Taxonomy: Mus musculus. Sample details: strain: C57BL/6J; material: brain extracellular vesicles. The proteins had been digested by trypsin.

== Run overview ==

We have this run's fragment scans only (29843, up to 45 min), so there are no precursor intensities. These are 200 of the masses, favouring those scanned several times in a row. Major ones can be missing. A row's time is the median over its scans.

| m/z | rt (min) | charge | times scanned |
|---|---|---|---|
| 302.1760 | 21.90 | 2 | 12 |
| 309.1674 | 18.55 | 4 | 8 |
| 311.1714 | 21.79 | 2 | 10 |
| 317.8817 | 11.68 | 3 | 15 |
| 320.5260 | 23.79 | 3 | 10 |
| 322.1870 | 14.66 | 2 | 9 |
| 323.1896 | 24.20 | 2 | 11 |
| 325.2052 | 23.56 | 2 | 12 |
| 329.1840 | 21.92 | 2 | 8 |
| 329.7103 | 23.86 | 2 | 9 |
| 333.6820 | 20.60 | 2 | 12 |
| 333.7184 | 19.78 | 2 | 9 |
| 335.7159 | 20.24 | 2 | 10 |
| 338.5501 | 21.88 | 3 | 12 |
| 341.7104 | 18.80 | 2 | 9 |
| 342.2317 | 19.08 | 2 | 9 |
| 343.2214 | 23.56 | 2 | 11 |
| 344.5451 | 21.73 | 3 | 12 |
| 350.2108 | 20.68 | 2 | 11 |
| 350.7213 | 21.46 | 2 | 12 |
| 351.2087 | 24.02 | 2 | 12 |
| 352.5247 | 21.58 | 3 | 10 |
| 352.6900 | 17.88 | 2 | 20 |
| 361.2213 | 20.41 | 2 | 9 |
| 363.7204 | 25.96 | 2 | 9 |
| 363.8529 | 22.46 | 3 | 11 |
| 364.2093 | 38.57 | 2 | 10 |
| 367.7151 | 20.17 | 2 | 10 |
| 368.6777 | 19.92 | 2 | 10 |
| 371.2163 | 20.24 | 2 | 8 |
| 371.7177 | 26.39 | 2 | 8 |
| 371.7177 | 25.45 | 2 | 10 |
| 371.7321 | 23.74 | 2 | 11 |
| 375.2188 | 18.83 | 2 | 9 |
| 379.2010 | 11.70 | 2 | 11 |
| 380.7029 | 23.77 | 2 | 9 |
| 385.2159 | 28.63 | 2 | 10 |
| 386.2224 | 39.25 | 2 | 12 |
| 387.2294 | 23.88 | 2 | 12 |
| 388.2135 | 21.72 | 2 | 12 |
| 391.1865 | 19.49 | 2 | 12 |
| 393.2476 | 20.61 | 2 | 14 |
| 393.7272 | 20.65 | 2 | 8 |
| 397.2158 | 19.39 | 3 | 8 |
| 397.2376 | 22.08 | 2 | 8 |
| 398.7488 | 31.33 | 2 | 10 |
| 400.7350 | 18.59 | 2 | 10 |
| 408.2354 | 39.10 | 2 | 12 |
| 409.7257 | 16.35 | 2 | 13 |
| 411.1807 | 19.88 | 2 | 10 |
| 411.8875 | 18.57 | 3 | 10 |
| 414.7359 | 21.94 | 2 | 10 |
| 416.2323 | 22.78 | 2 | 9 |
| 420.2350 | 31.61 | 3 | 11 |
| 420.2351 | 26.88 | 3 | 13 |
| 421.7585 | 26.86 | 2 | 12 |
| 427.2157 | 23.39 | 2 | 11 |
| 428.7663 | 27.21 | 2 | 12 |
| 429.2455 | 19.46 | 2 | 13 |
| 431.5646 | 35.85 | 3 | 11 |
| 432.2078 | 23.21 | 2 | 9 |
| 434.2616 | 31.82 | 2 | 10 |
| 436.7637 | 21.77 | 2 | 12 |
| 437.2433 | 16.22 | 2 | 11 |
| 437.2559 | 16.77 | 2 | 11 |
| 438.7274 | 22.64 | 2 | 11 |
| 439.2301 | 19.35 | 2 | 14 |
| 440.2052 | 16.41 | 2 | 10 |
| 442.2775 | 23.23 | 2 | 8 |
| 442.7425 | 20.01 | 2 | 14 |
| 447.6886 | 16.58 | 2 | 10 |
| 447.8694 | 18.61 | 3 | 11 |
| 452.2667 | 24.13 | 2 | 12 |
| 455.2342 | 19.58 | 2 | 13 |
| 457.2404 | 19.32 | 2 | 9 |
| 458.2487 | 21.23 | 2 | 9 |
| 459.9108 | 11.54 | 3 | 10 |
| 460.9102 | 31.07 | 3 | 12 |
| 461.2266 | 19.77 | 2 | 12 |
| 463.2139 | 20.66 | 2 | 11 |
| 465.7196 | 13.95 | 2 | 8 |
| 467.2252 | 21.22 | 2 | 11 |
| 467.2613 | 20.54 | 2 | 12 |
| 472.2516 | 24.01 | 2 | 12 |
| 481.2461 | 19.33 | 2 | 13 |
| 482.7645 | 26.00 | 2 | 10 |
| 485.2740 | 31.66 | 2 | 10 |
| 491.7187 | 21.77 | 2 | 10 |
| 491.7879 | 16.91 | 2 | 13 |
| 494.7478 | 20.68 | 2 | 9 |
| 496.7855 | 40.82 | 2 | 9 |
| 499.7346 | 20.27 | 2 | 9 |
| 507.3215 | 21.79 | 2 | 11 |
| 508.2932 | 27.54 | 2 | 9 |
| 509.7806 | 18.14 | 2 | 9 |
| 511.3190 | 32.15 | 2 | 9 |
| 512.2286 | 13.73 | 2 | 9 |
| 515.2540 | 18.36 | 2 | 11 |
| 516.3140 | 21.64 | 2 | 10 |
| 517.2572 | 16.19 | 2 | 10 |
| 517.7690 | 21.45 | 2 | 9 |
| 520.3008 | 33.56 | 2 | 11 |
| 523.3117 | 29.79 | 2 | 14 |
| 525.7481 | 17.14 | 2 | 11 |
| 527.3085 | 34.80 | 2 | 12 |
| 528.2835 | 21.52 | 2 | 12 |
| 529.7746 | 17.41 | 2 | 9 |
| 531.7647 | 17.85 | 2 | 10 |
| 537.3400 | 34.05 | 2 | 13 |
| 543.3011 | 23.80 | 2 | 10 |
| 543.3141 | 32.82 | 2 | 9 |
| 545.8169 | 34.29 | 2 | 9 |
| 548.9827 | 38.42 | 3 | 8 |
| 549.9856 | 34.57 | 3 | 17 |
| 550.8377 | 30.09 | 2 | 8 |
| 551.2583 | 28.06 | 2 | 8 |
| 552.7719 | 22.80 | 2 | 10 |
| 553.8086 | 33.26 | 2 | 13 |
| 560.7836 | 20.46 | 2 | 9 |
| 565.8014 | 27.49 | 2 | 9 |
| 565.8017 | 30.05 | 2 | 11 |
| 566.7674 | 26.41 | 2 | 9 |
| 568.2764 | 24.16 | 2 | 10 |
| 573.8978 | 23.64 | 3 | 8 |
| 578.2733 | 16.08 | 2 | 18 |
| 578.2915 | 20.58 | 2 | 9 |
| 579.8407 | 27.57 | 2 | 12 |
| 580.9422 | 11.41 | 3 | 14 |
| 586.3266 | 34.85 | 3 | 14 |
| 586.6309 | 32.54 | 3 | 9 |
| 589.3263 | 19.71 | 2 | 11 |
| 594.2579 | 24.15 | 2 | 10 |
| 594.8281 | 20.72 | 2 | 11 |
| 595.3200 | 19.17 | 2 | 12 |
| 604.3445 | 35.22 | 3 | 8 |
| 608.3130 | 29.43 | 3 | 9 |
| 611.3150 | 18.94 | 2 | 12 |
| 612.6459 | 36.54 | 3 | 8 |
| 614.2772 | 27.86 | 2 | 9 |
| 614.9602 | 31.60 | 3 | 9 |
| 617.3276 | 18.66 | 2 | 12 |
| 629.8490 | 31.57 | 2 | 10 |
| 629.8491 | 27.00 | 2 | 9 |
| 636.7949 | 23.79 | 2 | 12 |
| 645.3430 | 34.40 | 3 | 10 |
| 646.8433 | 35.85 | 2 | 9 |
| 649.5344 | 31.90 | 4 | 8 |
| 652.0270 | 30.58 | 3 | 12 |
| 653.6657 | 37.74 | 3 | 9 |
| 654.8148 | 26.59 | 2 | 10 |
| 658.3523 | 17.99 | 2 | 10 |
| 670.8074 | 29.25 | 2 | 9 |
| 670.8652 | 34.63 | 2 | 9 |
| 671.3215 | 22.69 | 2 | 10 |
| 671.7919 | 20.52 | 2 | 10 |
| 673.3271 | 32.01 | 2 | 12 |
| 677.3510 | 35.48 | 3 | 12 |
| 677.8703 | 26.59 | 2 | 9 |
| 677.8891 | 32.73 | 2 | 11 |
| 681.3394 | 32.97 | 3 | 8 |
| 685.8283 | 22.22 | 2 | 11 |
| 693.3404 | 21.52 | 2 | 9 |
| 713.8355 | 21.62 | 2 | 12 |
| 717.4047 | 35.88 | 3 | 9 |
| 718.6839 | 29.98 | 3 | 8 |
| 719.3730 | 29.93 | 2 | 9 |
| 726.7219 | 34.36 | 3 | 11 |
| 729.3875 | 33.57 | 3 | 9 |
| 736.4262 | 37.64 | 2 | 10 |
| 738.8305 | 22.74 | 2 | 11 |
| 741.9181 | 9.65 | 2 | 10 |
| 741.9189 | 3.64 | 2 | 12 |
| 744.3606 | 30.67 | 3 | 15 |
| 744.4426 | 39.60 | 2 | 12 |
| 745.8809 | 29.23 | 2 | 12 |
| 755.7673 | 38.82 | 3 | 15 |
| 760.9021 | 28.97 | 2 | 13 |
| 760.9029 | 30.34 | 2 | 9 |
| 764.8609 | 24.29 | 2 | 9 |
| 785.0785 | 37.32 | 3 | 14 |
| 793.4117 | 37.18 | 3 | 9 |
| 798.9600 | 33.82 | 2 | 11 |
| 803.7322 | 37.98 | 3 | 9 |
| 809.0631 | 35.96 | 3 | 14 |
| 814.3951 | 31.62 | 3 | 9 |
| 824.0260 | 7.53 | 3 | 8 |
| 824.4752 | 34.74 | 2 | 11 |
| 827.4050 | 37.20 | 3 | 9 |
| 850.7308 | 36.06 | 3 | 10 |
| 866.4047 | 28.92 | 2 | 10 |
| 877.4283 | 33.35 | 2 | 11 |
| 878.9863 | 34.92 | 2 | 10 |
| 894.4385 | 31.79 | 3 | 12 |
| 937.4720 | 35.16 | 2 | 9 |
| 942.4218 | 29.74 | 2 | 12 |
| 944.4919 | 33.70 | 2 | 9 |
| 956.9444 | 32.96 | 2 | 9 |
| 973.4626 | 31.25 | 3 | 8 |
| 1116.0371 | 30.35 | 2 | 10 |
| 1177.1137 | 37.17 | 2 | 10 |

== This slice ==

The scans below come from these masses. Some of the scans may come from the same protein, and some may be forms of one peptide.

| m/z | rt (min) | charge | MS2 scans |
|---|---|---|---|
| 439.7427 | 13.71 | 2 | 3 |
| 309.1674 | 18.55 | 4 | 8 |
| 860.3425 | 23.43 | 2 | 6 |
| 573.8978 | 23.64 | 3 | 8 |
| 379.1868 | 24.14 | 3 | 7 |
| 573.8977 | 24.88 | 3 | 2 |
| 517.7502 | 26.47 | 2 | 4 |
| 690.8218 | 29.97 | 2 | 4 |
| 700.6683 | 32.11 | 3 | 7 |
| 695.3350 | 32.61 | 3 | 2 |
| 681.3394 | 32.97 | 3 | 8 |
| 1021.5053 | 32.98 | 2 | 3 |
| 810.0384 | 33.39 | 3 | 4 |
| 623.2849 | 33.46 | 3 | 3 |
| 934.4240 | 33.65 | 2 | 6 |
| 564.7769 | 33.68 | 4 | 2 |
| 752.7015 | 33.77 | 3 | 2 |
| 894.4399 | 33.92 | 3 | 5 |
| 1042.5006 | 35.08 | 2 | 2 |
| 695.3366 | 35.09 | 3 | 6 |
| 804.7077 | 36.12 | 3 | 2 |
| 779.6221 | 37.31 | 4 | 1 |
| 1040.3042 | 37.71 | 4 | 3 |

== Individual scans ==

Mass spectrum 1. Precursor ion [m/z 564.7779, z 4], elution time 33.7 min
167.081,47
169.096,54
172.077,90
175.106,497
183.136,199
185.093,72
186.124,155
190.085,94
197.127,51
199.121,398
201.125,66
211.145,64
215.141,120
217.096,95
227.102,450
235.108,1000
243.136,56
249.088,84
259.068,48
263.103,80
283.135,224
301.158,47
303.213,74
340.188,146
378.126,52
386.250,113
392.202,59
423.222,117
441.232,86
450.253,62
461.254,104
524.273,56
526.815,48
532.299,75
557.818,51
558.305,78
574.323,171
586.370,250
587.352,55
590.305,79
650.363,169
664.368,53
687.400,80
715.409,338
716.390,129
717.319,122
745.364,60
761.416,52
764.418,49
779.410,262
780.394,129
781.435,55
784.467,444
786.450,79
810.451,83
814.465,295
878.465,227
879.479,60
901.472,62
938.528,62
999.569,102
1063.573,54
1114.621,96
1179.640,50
Top candidate: DFPELTM(+15.99)EVDGKVESIM(+15.99)KR - fairly high, 90%
From: V-type proton ATPase catalytic subunit A (Atp6v1a, P50516)
Peak annotations: 303.213 is y2 | 450.253 is y3 | 650.363 is y5 | 779.410 is y6 | 878.465 is y7 | 1063.573 is y9 | 532.299 is y9 2+ | 263.103 is b2 | 386.250 is y3-CH4SO | 586.370 is y5-CH4SO | 715.409 is y6-CH4SO | 1114.621 is y10-CH4SO | 235.108 is a2 | 340.188 is int. PEL | 441.232 is int. PELT

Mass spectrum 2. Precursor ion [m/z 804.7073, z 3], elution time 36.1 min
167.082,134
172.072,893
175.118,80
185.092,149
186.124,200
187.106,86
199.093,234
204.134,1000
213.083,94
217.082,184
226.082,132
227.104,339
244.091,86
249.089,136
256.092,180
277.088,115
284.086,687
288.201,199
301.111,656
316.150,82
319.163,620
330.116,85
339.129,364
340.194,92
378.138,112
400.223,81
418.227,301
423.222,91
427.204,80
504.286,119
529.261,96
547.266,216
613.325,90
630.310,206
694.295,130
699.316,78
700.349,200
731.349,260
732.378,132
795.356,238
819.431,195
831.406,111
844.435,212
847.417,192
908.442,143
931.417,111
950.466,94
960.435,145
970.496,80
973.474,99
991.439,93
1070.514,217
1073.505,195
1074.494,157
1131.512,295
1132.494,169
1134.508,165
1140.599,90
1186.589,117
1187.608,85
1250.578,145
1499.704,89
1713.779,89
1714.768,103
Top candidate: GNEMSEVLRDFPELTM(+15.99)EVDGK - high, 99%
From: V-type proton ATPase catalytic subunit A (Atp6v1a, P50516)
Peak annotations: 204.134 is y2 | 319.163 is y3 | 418.227 is y4 | 547.266 is y5 | 694.295 is y6 | 795.356 is y7 | 908.442 is y8 | 172.072 is b2 | 301.111 is b3 | 1131.512 is b10 | 186.124 is y2-H2O | 187.106 is y2-NH3 | 400.223 is y4-H2O | 529.261 is y5-H2O | 630.310 is y6-CH4SO | 844.435 is y8-CH4SO | 284.086 is b3-NH3 | 217.082 is int. SE | 226.082 is int. NE-H2O | 227.104 is int. PE | 244.091 is int. NE | 249.089 is int. TM(+15.99) | 316.150 is int. SEV

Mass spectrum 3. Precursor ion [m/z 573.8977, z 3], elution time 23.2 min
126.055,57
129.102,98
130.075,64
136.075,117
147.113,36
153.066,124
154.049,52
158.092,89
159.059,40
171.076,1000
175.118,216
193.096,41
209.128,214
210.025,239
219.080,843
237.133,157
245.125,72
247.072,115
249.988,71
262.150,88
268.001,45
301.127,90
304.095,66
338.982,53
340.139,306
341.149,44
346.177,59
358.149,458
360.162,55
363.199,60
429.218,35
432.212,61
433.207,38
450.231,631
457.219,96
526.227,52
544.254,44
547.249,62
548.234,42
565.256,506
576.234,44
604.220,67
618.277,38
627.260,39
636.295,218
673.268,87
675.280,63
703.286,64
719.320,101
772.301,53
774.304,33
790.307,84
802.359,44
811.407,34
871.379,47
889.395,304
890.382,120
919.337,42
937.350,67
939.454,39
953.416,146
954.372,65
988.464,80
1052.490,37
Top candidate: DMGYHVSM(+15.99)M(+15.99)ADSTSR - high, 99%
From: V-type proton ATPase catalytic subunit A (Atp6v1a, P50516)
Peak annotations: 175.118 is y1 | 262.150 is y2 | 363.199 is y3 | 450.231 is y4 | 565.256 is y5 | 636.295 is y6 | 627.260 is y11 2+ | 247.072 is b2 | 304.095 is b3 | 604.220 is b5 | 703.286 is b6 | 790.307 is b7 | 937.350 is b8 | 158.092 is y1-NH3 | 245.125 is y2-NH3 | 346.177 is y3-NH3 | 432.212 is y4-H2O | 433.207 is y4-NH3 | 547.249 is y5-H2O | 548.234 is y5-NH3 | 618.277 is y6-H2O | 772.301 is b7-H2O | 919.337 is b8-H2O | 219.080 is a2 | 237.133 is int. HV | 301.127 is int. YH | 358.149 is int. GYH | 457.219 is int. GYHV | 136.075 is Y immonium

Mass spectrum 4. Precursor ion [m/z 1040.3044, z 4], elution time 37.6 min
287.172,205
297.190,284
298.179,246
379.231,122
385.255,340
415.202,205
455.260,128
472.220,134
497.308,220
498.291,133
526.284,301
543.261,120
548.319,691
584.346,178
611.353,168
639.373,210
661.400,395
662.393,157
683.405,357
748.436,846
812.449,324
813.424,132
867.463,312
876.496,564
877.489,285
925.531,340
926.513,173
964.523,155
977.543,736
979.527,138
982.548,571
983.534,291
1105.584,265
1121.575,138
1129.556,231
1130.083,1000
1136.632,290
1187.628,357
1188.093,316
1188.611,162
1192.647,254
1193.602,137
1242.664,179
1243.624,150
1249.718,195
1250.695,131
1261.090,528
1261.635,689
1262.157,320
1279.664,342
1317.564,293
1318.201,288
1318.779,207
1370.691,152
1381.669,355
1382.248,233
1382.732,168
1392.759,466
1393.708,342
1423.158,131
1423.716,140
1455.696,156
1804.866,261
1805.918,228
Top candidate: TGKPLSVELGPGIM(+15.99)GAIFDGIQRPLSDISSQTQSIYIPR - high, 99%
From: V-type proton ATPase catalytic subunit A (Atp6v1a, P50516)
Peak annotations: 385.255 is y3 | 548.319 is y4 | 661.400 is y5 | 748.436 is y6 | 876.496 is y7 | 977.543 is y8 | 1105.584 is y9 | 1192.647 is y10 | 1279.664 is y11 | 1392.759 is y12 | 1187.628 is y21 2+ | 287.172 is b3 | 497.308 is b5 | 584.346 is b6 | 683.405 is b7 | 812.449 is b8 | 925.531 is b9 | 982.548 is b10 | 1136.632 is b12 | 1249.718 is b13 | 1805.918 is b35 2+ | 1261.635 is y11-H2O | 1121.575 is y20-NH3 2+ | 415.202 is int. PGIM(+15.99) | 472.220 is int. PGIM(+15.99)G | 526.284 is int. PLSVE | 543.261 is int. PGIM(+15.99)GA | 639.373 is int. PLSVEL

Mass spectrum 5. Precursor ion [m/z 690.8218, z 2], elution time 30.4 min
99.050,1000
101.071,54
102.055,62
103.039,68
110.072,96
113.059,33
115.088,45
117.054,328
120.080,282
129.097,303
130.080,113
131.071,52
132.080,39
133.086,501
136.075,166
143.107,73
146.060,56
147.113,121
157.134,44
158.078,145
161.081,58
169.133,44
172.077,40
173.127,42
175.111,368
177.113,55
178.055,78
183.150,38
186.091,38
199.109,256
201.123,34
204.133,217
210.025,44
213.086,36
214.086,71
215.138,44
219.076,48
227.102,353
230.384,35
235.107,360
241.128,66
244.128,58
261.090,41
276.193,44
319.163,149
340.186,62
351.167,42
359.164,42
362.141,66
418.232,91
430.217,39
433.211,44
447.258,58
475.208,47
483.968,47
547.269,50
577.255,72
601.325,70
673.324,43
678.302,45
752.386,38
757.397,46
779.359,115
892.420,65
Against scan 2, the neutral mass is about 1031.47 Da lighter. Shared peaks include that scan's y2, y3, y4 and y5.
Top candidate: DFPELTMEVDGK - high, 99%
From: V-type proton ATPase catalytic subunit A (Atp6v1a, P50516)
Peak annotations: 147.113 is y1 | 204.133 is y2 | 319.163 is y3 | 418.232 is y4 | 547.269 is y5 | 678.302 is y6 | 779.359 is y7 | 235.107 is a2 | 102.055 is E immonium | 120.080 is F immonium

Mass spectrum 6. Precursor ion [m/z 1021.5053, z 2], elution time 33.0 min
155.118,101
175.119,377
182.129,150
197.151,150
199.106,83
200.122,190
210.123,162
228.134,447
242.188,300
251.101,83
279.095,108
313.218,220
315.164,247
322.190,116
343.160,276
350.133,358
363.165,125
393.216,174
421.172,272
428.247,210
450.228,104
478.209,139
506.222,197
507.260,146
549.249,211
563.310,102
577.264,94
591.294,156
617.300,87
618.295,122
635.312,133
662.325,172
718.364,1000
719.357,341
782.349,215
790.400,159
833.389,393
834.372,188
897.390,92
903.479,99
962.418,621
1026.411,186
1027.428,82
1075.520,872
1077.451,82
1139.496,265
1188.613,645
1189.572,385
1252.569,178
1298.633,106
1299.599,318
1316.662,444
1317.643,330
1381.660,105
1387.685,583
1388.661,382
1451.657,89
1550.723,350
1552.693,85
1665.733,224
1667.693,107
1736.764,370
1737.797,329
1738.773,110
Top candidate: IKADYAQLLEDM(+15.99)QNAFR - high, 99%
From: V-type proton ATPase catalytic subunit A (Atp6v1a, P50516)
Peak annotations: 175.119 is y1 | 322.190 is y2 | 393.216 is y3 | 507.260 is y4 | 635.312 is y5 | 782.349 is y6 | 897.390 is y7 | 1026.411 is y8 | 1139.496 is y9 | 1252.569 is y10 | 1451.657 is y12 | 242.188 is b2 | 313.218 is b3 | 428.247 is b4 | 790.400 is b7 | 903.479 is b8 | 618.295 is y5-NH3 | 962.418 is y8-CH4SO | 1387.685 is y12-CH4SO

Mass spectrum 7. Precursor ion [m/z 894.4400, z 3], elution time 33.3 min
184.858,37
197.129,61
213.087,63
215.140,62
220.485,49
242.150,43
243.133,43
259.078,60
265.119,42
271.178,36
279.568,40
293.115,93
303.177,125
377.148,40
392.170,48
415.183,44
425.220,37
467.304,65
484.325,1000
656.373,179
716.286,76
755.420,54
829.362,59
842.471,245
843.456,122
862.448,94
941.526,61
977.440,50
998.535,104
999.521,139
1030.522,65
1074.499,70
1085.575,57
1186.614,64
Top candidate: LEGDM(+15.99)ATIQVYEETSGVSVGDPVLR - fairly high, 90%
From: V-type proton ATPase catalytic subunit A (Atp6v1a, P50516)
Peak annotations: 484.325 is y4 | 656.373 is y6 | 842.471 is y8 | 941.526 is y9 | 1085.575 is y11 | 243.133 is b2 | 415.183 is b4 | 1074.499 is b10 | 271.178 is y2-NH3 | 467.304 is y4-NH3 | 716.286 is b7-H2O | 829.362 is b8-H2O | 215.140 is a2 | 197.129 is int. PV | 213.087 is int. DP | 242.150 is int. IQ | 265.119 is int. YE-CO | 293.115 is int. YE

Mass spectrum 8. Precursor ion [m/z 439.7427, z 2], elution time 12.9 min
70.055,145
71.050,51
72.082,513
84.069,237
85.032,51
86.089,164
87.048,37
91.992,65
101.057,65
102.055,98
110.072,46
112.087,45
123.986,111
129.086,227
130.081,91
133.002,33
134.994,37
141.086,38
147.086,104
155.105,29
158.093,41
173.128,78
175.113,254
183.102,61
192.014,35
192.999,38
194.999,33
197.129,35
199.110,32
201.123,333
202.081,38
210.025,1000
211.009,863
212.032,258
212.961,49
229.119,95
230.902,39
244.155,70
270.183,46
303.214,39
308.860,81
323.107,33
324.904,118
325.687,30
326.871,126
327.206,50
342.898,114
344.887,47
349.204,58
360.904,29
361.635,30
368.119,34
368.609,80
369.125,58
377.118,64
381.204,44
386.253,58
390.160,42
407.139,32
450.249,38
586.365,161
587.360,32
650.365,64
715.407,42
Against scan 1, this peptide measures about 1377.61 Da lighter. Shared peaks include scan 1's y2, y3 and y5.
Top candidate: VESIM(+15.99)KR - fairly high, 90%
From: V-type proton ATPase catalytic subunit A (Atp6v1a, P50516)
Peak annotations: 303.214 is y2 | 450.249 is y3 | 650.365 is y5 | 325.687 is y5 2+ | 229.119 is b2 | 158.093 is y1-NH3 | 386.253 is y3-CH4SO | 586.365 is y5-CH4SO | 715.407 is y6-CH4SO | 381.204 is y6-H2O 2+ | 201.123 is a2 | 72.082 is V immonium | 102.055 is E immonium | 112.087 is R-NH3 immonium

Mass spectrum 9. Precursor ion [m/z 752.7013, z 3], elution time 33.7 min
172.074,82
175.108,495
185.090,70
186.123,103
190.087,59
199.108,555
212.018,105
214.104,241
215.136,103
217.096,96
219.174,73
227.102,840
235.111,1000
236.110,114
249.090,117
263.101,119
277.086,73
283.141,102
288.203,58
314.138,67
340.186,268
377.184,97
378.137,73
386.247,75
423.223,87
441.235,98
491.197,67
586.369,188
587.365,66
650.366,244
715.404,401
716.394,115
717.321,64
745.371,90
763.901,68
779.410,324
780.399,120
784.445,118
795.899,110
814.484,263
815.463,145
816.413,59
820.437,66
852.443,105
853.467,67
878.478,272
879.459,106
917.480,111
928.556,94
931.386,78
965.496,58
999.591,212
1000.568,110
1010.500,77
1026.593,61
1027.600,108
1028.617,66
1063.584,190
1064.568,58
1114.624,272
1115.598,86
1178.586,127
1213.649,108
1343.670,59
Same neutral mass as scan 1, at another charge and at about the same time. Shared peaks include scan 1's b2, y5, y6 and y7.
Top candidate: DFPELTM(+15.99)EVDGKVESIM(+15.99)KR - fairly high, 90%
From: V-type proton ATPase catalytic subunit A (Atp6v1a, P50516)
Peak annotations: 650.366 is y5 | 779.410 is y6 | 878.478 is y7 | 263.101 is b2 | 586.369 is y5-CH4SO | 814.484 is y7-CH4SO | 999.591 is y9-CH4SO | 1114.624 is y10-CH4SO | 235.111 is a2 | 340.186 is int. PEL | 441.235 is int. PELT

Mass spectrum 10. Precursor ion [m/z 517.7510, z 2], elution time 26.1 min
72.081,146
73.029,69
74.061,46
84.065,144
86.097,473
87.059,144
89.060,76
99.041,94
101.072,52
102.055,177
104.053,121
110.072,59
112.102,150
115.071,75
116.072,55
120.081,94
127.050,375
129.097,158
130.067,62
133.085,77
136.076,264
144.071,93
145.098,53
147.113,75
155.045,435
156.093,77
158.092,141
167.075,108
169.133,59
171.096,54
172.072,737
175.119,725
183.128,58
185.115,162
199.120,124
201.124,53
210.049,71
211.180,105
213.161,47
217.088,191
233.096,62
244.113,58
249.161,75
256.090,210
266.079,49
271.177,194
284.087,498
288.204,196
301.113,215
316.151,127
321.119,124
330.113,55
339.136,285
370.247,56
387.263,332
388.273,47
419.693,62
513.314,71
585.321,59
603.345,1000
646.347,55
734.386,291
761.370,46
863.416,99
Top candidate: GNEMSEVLR - high, 99%
From: V-type proton ATPase catalytic subunit A (Atp6v1a, P50516)
Peak annotations: 175.119 is y1 | 288.204 is y2 | 603.345 is y5 | 734.386 is y6 | 172.072 is b2 | 301.113 is b3 | 158.092 is y1-NH3 | 271.177 is y2-NH3 | 370.247 is y3-NH3 | 155.045 is b2-NH3 | 284.087 is b3-NH3 | 213.161 is int. VL | 316.151 is int. SEV | 72.081 is V immonium | 86.097 is L/I immonium | 102.055 is E immonium | 104.053 is M immonium

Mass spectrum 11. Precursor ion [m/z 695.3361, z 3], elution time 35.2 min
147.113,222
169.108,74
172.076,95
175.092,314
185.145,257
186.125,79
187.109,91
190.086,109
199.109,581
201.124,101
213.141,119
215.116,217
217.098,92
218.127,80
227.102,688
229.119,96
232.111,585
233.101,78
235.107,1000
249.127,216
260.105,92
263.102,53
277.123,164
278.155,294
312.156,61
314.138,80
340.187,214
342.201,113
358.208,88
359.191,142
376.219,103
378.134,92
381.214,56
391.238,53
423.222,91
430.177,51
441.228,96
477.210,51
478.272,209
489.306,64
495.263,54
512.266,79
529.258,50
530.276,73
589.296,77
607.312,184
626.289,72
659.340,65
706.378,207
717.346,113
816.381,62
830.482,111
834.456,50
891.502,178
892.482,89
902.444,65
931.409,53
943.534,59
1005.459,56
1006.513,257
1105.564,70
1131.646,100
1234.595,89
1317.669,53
Relative to scan 9, this peptide measures about 172.10 Da lighter. The peaks in common include scan 9's b2. Shifted by that mass: that scan's y5 to 478.272 (y4 here), y6 to 607.312 (y5 here), y7 to 706.378 (y6 here).
Top candidate: DFPELTM(+15.99)EVDGKVESIMK - high, 99%
From: V-type proton ATPase catalytic subunit A (Atp6v1a, P50516)
Peak annotations: 147.113 is y1 | 278.155 is y2 | 391.238 is y3 | 478.272 is y4 | 607.312 is y5 | 706.378 is y6 | 891.502 is y8 | 1006.513 is y9 | 263.102 is b2 | 589.296 is y5-H2O | 1317.669 is y12-CH4SO | 902.444 is y16-H2O 2+ | 235.107 is a2 | 340.187 is int. PEL | 378.134 is int. TM(+15.99)E

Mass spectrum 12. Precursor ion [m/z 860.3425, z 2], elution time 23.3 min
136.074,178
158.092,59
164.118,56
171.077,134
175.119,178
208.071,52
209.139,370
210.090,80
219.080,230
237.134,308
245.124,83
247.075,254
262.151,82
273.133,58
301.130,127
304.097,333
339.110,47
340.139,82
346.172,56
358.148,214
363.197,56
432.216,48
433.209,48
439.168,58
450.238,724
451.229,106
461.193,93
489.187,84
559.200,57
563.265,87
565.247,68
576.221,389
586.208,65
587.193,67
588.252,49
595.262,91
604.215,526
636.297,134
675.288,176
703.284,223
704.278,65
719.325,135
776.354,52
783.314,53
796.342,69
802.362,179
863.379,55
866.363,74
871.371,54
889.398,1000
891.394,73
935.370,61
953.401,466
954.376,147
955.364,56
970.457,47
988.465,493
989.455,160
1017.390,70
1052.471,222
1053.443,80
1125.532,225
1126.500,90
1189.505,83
Same neutral mass as scan 3, in a different charge state and at about the same time. Shared peaks include scan 3's b5, b6, y1, y2, y3, y4, y5 and y6.
Top candidate: DMGYHVSM(+15.99)M(+15.99)ADSTSR - high, 99%
From: V-type proton ATPase catalytic subunit A (Atp6v1a, P50516)
Peak annotations: 175.119 is y1 | 262.151 is y2 | 363.197 is y3 | 450.238 is y4 | 565.247 is y5 | 636.297 is y6 | 1017.390 is y9 | 247.075 is b2 | 304.097 is b3 | 604.215 is b5 | 703.284 is b6 | 158.092 is y1-NH3 | 245.124 is y2-NH3 | 346.172 is y3-NH3 | 432.216 is y4-H2O | 433.209 is y4-NH3 | 866.363 is y8-CH4SO | 953.401 is y9-CH4SO | 1052.471 is y10-CH4SO | 586.208 is b5-H2O | 219.080 is a2 | 576.221 is a5 | 675.288 is a6 | 358.148 is int. GYH | 136.074 is Y immonium

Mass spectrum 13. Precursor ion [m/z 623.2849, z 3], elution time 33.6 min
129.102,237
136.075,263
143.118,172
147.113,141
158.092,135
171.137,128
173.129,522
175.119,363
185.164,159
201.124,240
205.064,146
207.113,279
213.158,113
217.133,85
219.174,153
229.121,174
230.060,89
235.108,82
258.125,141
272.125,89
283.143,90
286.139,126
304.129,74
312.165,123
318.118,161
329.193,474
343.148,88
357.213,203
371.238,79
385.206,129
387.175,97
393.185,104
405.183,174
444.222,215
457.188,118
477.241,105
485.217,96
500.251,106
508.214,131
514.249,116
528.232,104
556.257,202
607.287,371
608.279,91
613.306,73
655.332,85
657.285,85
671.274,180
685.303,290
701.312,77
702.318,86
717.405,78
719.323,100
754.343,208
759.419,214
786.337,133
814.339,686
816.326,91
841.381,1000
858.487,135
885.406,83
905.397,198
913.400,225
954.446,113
Top candidate: TVGM(+15.99)LSNMISFYDM(+15.99)AR - fairly high, 90%
From: V-type proton ATPase catalytic subunit A (Atp6v1a, P50516)
Peak annotations: 175.119 is y1 | 393.185 is y3 | 508.214 is y4 | 671.274 is y5 | 905.397 is y7 | 201.124 is b2 | 405.183 is b4 | 158.092 is y1-NH3 | 329.193 is y3-CH4SO | 444.222 is y4-CH4SO | 841.381 is y7-CH4SO | 387.175 is b4-H2O | 500.251 is b5-H2O | 702.318 is b7-NH3 | 173.129 is a2 | 304.129 is int. VGM(+15.99) | 136.075 is Y immonium

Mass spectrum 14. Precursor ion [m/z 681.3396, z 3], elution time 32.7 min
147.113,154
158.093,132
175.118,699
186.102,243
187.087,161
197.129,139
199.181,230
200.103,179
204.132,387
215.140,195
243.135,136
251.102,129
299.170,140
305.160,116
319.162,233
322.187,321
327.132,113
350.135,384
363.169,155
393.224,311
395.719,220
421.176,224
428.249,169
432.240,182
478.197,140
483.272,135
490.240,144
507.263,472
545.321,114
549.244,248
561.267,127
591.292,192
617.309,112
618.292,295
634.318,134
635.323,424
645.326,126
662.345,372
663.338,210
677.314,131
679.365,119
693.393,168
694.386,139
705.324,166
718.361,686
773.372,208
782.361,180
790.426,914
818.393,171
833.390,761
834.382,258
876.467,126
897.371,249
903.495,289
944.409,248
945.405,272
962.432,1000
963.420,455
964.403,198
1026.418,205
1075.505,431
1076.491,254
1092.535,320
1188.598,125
The same neutral mass as scan 6, at another charge and at about the same time. Recurring here: that scan's y1, y2, y3, y4, y5, y6, y7 and y8.
Top candidate: IKADYAQLLEDM(+15.99)QNAFR - high, 99%
From: V-type proton ATPase catalytic subunit A (Atp6v1a, P50516)
Peak annotations: 175.118 is y1 | 322.187 is y2 | 393.224 is y3 | 507.263 is y4 | 635.323 is y5 | 782.361 is y6 | 897.371 is y7 | 1026.418 is y8 | 428.249 is b4 | 662.345 is b6 | 903.495 is b8 | 158.093 is y1-NH3 | 305.160 is y2-NH3 | 490.240 is y4-NH3 | 618.292 is y5-NH3 | 718.361 is y6-CH4SO | 833.390 is y7-CH4SO | 962.432 is y8-CH4SO | 1188.598 is y10-CH4SO | 645.326 is b6-NH3 | 773.372 is b7-NH3 | 350.135 is int. ADY

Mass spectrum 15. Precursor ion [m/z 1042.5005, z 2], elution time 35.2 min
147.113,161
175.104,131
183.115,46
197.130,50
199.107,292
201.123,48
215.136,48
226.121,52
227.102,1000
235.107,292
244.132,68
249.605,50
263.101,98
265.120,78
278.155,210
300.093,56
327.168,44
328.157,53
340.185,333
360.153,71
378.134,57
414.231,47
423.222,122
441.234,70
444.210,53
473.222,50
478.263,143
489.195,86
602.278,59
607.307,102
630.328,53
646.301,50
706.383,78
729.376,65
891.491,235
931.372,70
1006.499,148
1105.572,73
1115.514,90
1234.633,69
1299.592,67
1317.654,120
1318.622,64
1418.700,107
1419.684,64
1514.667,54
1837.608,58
The same neutral mass as scan 11, at another charge and at about the same time. The peaks in common include that scan's b2, y1, y2, y4, y5, y6, y8 and y9.
Top candidate: DFPELTM(+15.99)EVDGKVESIMK - high, 99%
From: V-type proton ATPase catalytic subunit A (Atp6v1a, P50516)
Peak annotations: 147.113 is y1 | 278.155 is y2 | 478.263 is y4 | 607.307 is y5 | 706.383 is y6 | 891.491 is y8 | 1006.499 is y9 | 1105.572 is y10 | 1234.633 is y11 | 263.101 is b2 | 360.153 is b3 | 489.195 is b4 | 602.278 is b5 | 235.107 is a2 | 340.185 is int. PEL | 378.134 is int. TM(+15.99)E | 414.231 is int. GKVE | 441.234 is int. PELT

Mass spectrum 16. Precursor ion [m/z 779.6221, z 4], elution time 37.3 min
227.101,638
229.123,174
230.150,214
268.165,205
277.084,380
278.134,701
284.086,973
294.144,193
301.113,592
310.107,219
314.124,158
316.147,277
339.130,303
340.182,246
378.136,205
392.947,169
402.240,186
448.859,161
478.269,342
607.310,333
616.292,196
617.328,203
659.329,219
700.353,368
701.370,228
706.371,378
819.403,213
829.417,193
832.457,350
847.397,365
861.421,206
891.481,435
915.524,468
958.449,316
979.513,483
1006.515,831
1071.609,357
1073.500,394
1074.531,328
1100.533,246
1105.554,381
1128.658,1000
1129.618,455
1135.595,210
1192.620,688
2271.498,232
Compared with scan 11, the neutral mass is about 1031.47 Da heavier. Recurring here: that scan's y4, y5, y6 and y9.
Top candidate: GNEM(+15.99)SEVLRDFPELTM(+15.99)EVDGKVESIMK - low, 60%
From: V-type proton ATPase catalytic subunit A (Atp6v1a, P50516), if the peptide is right
Peak annotations: 478.269 is y4 | 607.310 is y5 | 706.371 is y6 | 891.481 is y8 | 1006.515 is y9 | 301.113 is b3 | 284.086 is b3-NH3 | 316.147 is int. SEV | 340.182 is int. PEL

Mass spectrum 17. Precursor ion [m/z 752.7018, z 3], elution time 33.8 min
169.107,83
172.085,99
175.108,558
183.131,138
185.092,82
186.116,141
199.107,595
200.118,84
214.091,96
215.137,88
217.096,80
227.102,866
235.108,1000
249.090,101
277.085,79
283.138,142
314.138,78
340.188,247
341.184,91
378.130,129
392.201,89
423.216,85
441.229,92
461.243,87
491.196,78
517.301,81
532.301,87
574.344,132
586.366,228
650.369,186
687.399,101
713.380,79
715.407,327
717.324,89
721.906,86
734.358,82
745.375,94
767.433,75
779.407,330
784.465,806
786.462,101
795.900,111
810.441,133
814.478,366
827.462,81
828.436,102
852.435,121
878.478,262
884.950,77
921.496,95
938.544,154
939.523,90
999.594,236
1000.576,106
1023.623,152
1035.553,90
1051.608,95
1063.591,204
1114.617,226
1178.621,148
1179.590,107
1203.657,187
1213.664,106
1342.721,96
The same neutral mass as scan 1, at another charge and at about the same time. Recurring here: scan 1's y5, y6, y7, y9 and y9 2+.
Top candidate: DFPELTM(+15.99)EVDGKVESIM(+15.99)KR - fairly high, 90%
From: V-type proton ATPase catalytic subunit A (Atp6v1a, P50516)
Peak annotations: 650.369 is y5 | 779.407 is y6 | 878.478 is y7 | 1063.591 is y9 | 532.301 is y9 2+ | 1178.621 is y10 | 586.366 is y5-CH4SO | 715.407 is y6-CH4SO | 814.478 is y7-CH4SO | 999.594 is y9-CH4SO | 1114.617 is y10-CH4SO | 235.108 is a2

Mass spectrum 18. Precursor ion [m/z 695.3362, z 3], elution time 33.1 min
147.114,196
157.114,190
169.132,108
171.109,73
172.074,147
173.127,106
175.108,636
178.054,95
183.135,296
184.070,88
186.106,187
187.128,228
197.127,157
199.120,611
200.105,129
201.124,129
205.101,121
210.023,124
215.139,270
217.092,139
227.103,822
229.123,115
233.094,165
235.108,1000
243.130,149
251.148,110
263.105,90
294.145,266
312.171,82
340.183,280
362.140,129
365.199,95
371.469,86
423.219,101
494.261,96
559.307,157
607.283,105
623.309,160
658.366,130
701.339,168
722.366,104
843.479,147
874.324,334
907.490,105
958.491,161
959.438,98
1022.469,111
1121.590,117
Compared with scan 5, this peptide measures about 703.36 Da heavier. Shared peaks include scan 5's y1. Moved by the same mass: that scan's y2 to 907.490 (y8 here), y4 to 1121.590 (y10 here).
Top candidate: DFPELTMEVDGKVESIM(+15.99)K - fairly high, 90%
From: V-type proton ATPase catalytic subunit A (Atp6v1a, P50516)
Peak annotations: 147.114 is y1 | 294.145 is y2 | 494.261 is y4 | 623.309 is y5 | 722.366 is y6 | 907.490 is y8 | 1121.590 is y10 | 263.105 is b2 | 559.307 is y5-CH4SO | 235.108 is a2 | 362.140 is int. TME

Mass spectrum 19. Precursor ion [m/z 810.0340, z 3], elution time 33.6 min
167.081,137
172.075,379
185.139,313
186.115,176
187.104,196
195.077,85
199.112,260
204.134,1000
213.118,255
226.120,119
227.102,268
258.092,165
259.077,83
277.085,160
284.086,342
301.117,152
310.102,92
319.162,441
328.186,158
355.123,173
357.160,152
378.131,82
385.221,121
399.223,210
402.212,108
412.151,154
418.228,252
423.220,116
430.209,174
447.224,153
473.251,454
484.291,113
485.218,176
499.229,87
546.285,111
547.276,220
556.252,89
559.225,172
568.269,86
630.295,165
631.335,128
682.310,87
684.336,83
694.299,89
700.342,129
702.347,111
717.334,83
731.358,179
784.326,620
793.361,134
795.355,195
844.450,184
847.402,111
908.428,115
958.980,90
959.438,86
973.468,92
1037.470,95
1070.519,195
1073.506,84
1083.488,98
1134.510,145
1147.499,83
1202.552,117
Against scan 2, this peptide measures about 15.98 Da heavier. Recurring here: scan 2's b3, y2, y3, y4, y5, y6, y7 and y8. Moved by the same mass: scan 2's b10 to 1147.499.
Top candidate: GNEM(+15.99)SEVLRDFPELTM(+15.99)EVDGK - fairly high, 90%
From: V-type proton ATPase catalytic subunit A (Atp6v1a, P50516)
Peak annotations: 204.134 is y2 | 319.162 is y3 | 418.228 is y4 | 547.276 is y5 | 694.299 is y6 | 795.355 is y7 | 908.428 is y8 | 1037.470 is y9 | 172.075 is b2 | 301.117 is b3 | 1147.499 is b10 | 187.104 is y2-NH3 | 731.358 is y7-CH4SO | 284.086 is b3-NH3 | 378.131 is int. TM(+15.99)E | 385.221 is int. LRD | 484.291 is int. VLRD

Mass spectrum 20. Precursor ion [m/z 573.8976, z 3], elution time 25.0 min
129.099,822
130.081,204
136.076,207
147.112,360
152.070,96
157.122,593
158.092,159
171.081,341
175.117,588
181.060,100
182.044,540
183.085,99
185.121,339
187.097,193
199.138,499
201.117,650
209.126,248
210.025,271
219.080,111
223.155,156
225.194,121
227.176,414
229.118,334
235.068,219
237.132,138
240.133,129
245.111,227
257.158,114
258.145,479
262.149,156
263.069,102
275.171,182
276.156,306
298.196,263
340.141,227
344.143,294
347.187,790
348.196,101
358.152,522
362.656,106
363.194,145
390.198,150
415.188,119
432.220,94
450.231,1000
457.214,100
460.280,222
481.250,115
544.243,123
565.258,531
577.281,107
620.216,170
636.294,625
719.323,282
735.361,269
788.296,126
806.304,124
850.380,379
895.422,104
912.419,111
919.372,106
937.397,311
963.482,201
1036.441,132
The same precursor as scan 3, but 2 min later. A modification may sit on another residue here, which would move the fragments between the two sites. The peaks in common include scan 3's y1, y2, y3, y4, y5 and y6.
Top candidate: DM(+15.99)GYHVSMM(+15.99)ADSTSR - low, 60% or DM(+15.99)GYHVSM(+15.99)MADSTSR - very low, 35%
The fragments leave the site open.
From: V-type proton ATPase catalytic subunit A (Atp6v1a, P50516)
Peak annotations (best match): 175.117 is y1 | 262.149 is y2 | 363.194 is y3 | 450.231 is y4 | 565.258 is y5 | 636.294 is y6 | 263.069 is b2 | 620.216 is b5 | 806.304 is b7 | 158.092 is y1-NH3 | 432.220 is y4-H2O | 937.397 is y9-CH4SO | 788.296 is b7-H2O | 358.152 is int. GYH | 136.076 is Y immonium

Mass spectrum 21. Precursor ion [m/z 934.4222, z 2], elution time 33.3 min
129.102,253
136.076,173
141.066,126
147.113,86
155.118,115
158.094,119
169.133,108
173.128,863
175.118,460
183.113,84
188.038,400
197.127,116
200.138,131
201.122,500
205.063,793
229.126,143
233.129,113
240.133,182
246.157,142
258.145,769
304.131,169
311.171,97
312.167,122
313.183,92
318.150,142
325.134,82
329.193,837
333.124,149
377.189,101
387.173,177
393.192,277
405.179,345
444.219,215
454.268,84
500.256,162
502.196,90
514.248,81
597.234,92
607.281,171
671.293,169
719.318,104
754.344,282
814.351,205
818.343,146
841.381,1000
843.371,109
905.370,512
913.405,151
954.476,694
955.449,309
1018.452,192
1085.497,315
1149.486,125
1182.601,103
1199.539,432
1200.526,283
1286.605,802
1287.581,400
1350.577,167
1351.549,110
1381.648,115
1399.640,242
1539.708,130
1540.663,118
Same neutral mass as scan 13, in a different charge state and at about the same time. The peaks in common include scan 13's b2, b4, y1 and y3.
Top candidate: TVGM(+15.99)LSNMISFYDM(+15.99)AR - high, 99%
From: V-type proton ATPase catalytic subunit A (Atp6v1a, P50516)
Peak annotations: 175.118 is y1 | 246.157 is y2 | 393.192 is y3 | 671.293 is y5 | 818.343 is y6 | 905.370 is y7 | 1018.452 is y8 | 1149.486 is y9 | 1350.577 is y11 | 201.122 is b2 | 258.145 is b3 | 405.179 is b4 | 158.094 is y1-NH3 | 229.126 is y2-NH3 | 329.193 is y3-CH4SO | 444.219 is y4-CH4SO | 607.281 is y5-CH4SO | 754.344 is y6-CH4SO | 841.381 is y7-CH4SO | 1085.497 is y9-CH4SO | 1199.539 is y10-CH4SO | 183.113 is b2-H2O | 240.133 is b3-H2O | 387.173 is b4-H2O | 500.256 is b5-H2O | 173.128 is a2 | 304.131 is int. VGM(+15.99) | 333.124 is int. SNM | 136.076 is Y immonium

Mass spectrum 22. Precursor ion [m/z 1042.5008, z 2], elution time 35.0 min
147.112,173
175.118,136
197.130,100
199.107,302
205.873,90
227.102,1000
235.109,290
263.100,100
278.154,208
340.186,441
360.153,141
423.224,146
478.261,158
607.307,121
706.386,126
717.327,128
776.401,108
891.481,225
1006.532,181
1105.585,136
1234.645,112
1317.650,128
The same neutral mass as scan 11, at another charge and at about the same time. Recurring here: that scan's b2, y1, y2, y4, y5, y6 and y9.
Top candidate: DFPELTM(+15.99)EVDGKVESIMK - high, 99%
From: V-type proton ATPase catalytic subunit A (Atp6v1a, P50516)
Peak annotations: 147.112 is y1 | 278.154 is y2 | 478.261 is y4 | 607.307 is y5 | 706.386 is y6 | 891.481 is y8 | 1006.532 is y9 | 1105.585 is y10 | 1234.645 is y11 | 263.100 is b2 | 360.153 is b3 | 235.109 is a2 | 199.107 is int. PE-CO | 227.102 is int. PE | 340.186 is int. PEL

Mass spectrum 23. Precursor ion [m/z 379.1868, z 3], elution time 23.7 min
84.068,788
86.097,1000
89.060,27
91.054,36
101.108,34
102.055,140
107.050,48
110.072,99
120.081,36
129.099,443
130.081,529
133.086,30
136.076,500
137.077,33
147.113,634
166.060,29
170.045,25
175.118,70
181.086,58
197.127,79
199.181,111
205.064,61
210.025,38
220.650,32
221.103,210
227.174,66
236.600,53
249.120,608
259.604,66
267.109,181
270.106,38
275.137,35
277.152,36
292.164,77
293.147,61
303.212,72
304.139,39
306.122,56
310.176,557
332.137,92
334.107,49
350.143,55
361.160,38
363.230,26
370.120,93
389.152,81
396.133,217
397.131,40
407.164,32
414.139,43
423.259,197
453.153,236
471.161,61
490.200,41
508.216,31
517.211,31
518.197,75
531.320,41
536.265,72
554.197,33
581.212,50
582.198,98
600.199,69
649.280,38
Top candidate: EHM(+15.99)GEILYK - high, 99%
From: V-type proton ATPase catalytic subunit A (Atp6v1a, P50516)
Peak annotations: 147.113 is y1 | 310.176 is y2 | 423.259 is y3 | 267.109 is b2 | 414.139 is b3 | 471.161 is b4 | 600.199 is b5 | 292.164 is y2-H2O | 293.147 is y2-NH3 | 350.143 is b3-CH4SO | 396.133 is b3-H2O | 407.164 is b4-CH4SO | 453.153 is b4-H2O | 582.198 is b5-H2O | 102.055 is a1 | 199.181 is int. IL-CO | 205.064 is int. M(+15.99)G | 227.174 is int. IL | 277.152 is int. LY | 334.107 is int. M(+15.99)GE | 86.097 is L/I immonium | 101.108 is K immonium | 110.072 is H immonium | 136.076 is Y immonium | 137.077 is Y immonium isotope

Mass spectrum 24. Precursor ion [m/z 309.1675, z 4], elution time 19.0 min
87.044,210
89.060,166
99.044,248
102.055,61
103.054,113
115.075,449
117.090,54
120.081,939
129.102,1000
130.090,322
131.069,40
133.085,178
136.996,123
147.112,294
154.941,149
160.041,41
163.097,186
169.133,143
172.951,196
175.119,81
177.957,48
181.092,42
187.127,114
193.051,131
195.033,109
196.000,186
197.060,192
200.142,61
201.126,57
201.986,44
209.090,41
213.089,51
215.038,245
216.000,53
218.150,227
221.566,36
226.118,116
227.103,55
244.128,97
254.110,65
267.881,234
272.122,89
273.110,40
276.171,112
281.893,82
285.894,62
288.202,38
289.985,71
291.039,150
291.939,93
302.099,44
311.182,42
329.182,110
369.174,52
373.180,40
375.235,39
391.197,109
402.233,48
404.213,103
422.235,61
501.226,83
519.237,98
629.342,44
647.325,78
Top candidate: FKDPVKDGEAK - high, 99%
From: V-type proton ATPase catalytic subunit A (Atp6v1a, P50516)
Peak annotations: 147.112 is y1 | 218.150 is y2 | 404.213 is y4 | 519.237 is y5 | 647.325 is y6 | 422.235 is y8 2+ | 276.171 is b2 | 391.197 is b3 | 129.102 is y1-H2O | 201.126 is y2-NH3 | 329.182 is y3-H2O | 501.226 is y5-H2O | 373.180 is b3-H2O | 302.099 is int. DGE | 102.055 is E immonium | 120.081 is F immonium

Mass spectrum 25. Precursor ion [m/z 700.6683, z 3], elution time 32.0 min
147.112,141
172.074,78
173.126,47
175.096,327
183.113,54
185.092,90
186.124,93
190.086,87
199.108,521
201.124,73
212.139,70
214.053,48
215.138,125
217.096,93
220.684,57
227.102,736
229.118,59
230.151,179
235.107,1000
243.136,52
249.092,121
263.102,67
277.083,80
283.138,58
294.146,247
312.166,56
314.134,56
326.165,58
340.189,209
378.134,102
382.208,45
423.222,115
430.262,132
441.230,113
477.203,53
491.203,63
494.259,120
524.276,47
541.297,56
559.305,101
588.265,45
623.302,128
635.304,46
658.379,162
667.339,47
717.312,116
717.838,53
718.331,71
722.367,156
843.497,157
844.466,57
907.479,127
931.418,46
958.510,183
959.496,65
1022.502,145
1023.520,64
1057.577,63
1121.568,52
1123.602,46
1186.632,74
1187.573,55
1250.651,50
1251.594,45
Relative to scan 22, the neutral mass is about 16.00 Da heavier. Recurring here: scan 22's b2 and y1. Moved by the same mass: scan 22's y2 to 294.146, y4 to 494.259, y5 to 623.302, y6 to 722.367, y8 to 907.479.
Top candidate: DFPELTM(+15.99)EVDGKVESIM(+15.99)K - high, 99%
From: V-type proton ATPase catalytic subunit A (Atp6v1a, P50516)
Peak annotations: 147.112 is y1 | 294.146 is y2 | 494.259 is y4 | 623.302 is y5 | 722.367 is y6 | 907.479 is y8 | 1022.502 is y9 | 1121.568 is y10 | 1250.651 is y11 | 263.102 is b2 | 430.262 is y4-CH4SO | 559.305 is y5-CH4SO | 958.510 is y9-CH4SO | 1057.577 is y10-CH4SO | 235.107 is a2 | 441.230 is int. PELT | 588.265 is int. PELTM(+15.99)

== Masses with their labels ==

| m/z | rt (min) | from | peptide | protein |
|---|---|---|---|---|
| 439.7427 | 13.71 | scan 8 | VESIM(+15.99)KR | Atp6v1a |
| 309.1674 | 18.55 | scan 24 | FKDPVKDGEAK | Atp6v1a |
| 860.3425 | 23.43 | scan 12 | DMGYHVSM(+15.99)M(+15.99)ADSTSR | Atp6v1a |
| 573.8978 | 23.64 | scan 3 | DMGYHVSM(+15.99)M(+15.99)ADSTSR | Atp6v1a |
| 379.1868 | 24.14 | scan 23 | EHM(+15.99)GEILYK | Atp6v1a |
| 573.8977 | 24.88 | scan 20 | DM(+15.99)GYHVSMM(+15.99)ADSTSR (site uncertain) | Atp6v1a |
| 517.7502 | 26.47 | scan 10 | GNEMSEVLR | Atp6v1a |
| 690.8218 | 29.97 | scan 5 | DFPELTMEVDGK | Atp6v1a |
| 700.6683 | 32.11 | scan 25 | DFPELTM(+15.99)EVDGKVESIM(+15.99)K | Atp6v1a |
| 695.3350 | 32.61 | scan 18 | DFPELTMEVDGKVESIM(+15.99)K | Atp6v1a |
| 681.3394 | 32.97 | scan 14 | IKADYAQLLEDM(+15.99)QNAFR | Atp6v1a |
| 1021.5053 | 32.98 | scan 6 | IKADYAQLLEDM(+15.99)QNAFR | Atp6v1a |
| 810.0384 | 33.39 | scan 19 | GNEM(+15.99)SEVLRDFPELTM(+15.99)EVDGK | Atp6v1a |
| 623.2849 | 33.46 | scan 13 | TVGM(+15.99)LSNMISFYDM(+15.99)AR | Atp6v1a |
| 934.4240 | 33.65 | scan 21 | TVGM(+15.99)LSNMISFYDM(+15.99)AR | Atp6v1a |
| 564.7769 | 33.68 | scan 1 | DFPELTM(+15.99)EVDGKVESIM(+15.99)KR | Atp6v1a |
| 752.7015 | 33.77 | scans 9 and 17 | DFPELTM(+15.99)EVDGKVESIM(+15.99)KR | Atp6v1a |
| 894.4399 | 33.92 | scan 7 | LEGDM(+15.99)ATIQVYEETSGVSVGDPVLR | Atp6v1a |
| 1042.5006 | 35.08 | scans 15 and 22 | DFPELTM(+15.99)EVDGKVESIMK | Atp6v1a |
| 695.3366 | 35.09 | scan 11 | DFPELTM(+15.99)EVDGKVESIMK | Atp6v1a |
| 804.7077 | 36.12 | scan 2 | GNEMSEVLRDFPELTM(+15.99)EVDGK | Atp6v1a |
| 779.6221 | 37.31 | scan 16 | GNEM(+15.99)SEVLRDFPELTM(+15.99)EVDGKVESIMK (uncertain) | Atp6v1a, if the peptide is right |
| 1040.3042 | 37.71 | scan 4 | TGKPLSVELGPGIM(+15.99)GAIFDGIQRPLSDISSQTQSIYIPR | Atp6v1a |

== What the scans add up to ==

- Scans 1, 2, 3, 4, 5, 6, 7, 8, 9, 10, 11, 12, 13, 14, 15, 17, 18, 19, 20, 21, 22, 23, 24 and 25: 13 peptides of V-type proton ATPase catalytic subunit A (Atp6v1a, P50516). These scans cover residues 57-120, 281-308, 339-353, 537-552, 572-580 and 586-613 of its 617 residues. Scan 16 may belong here too.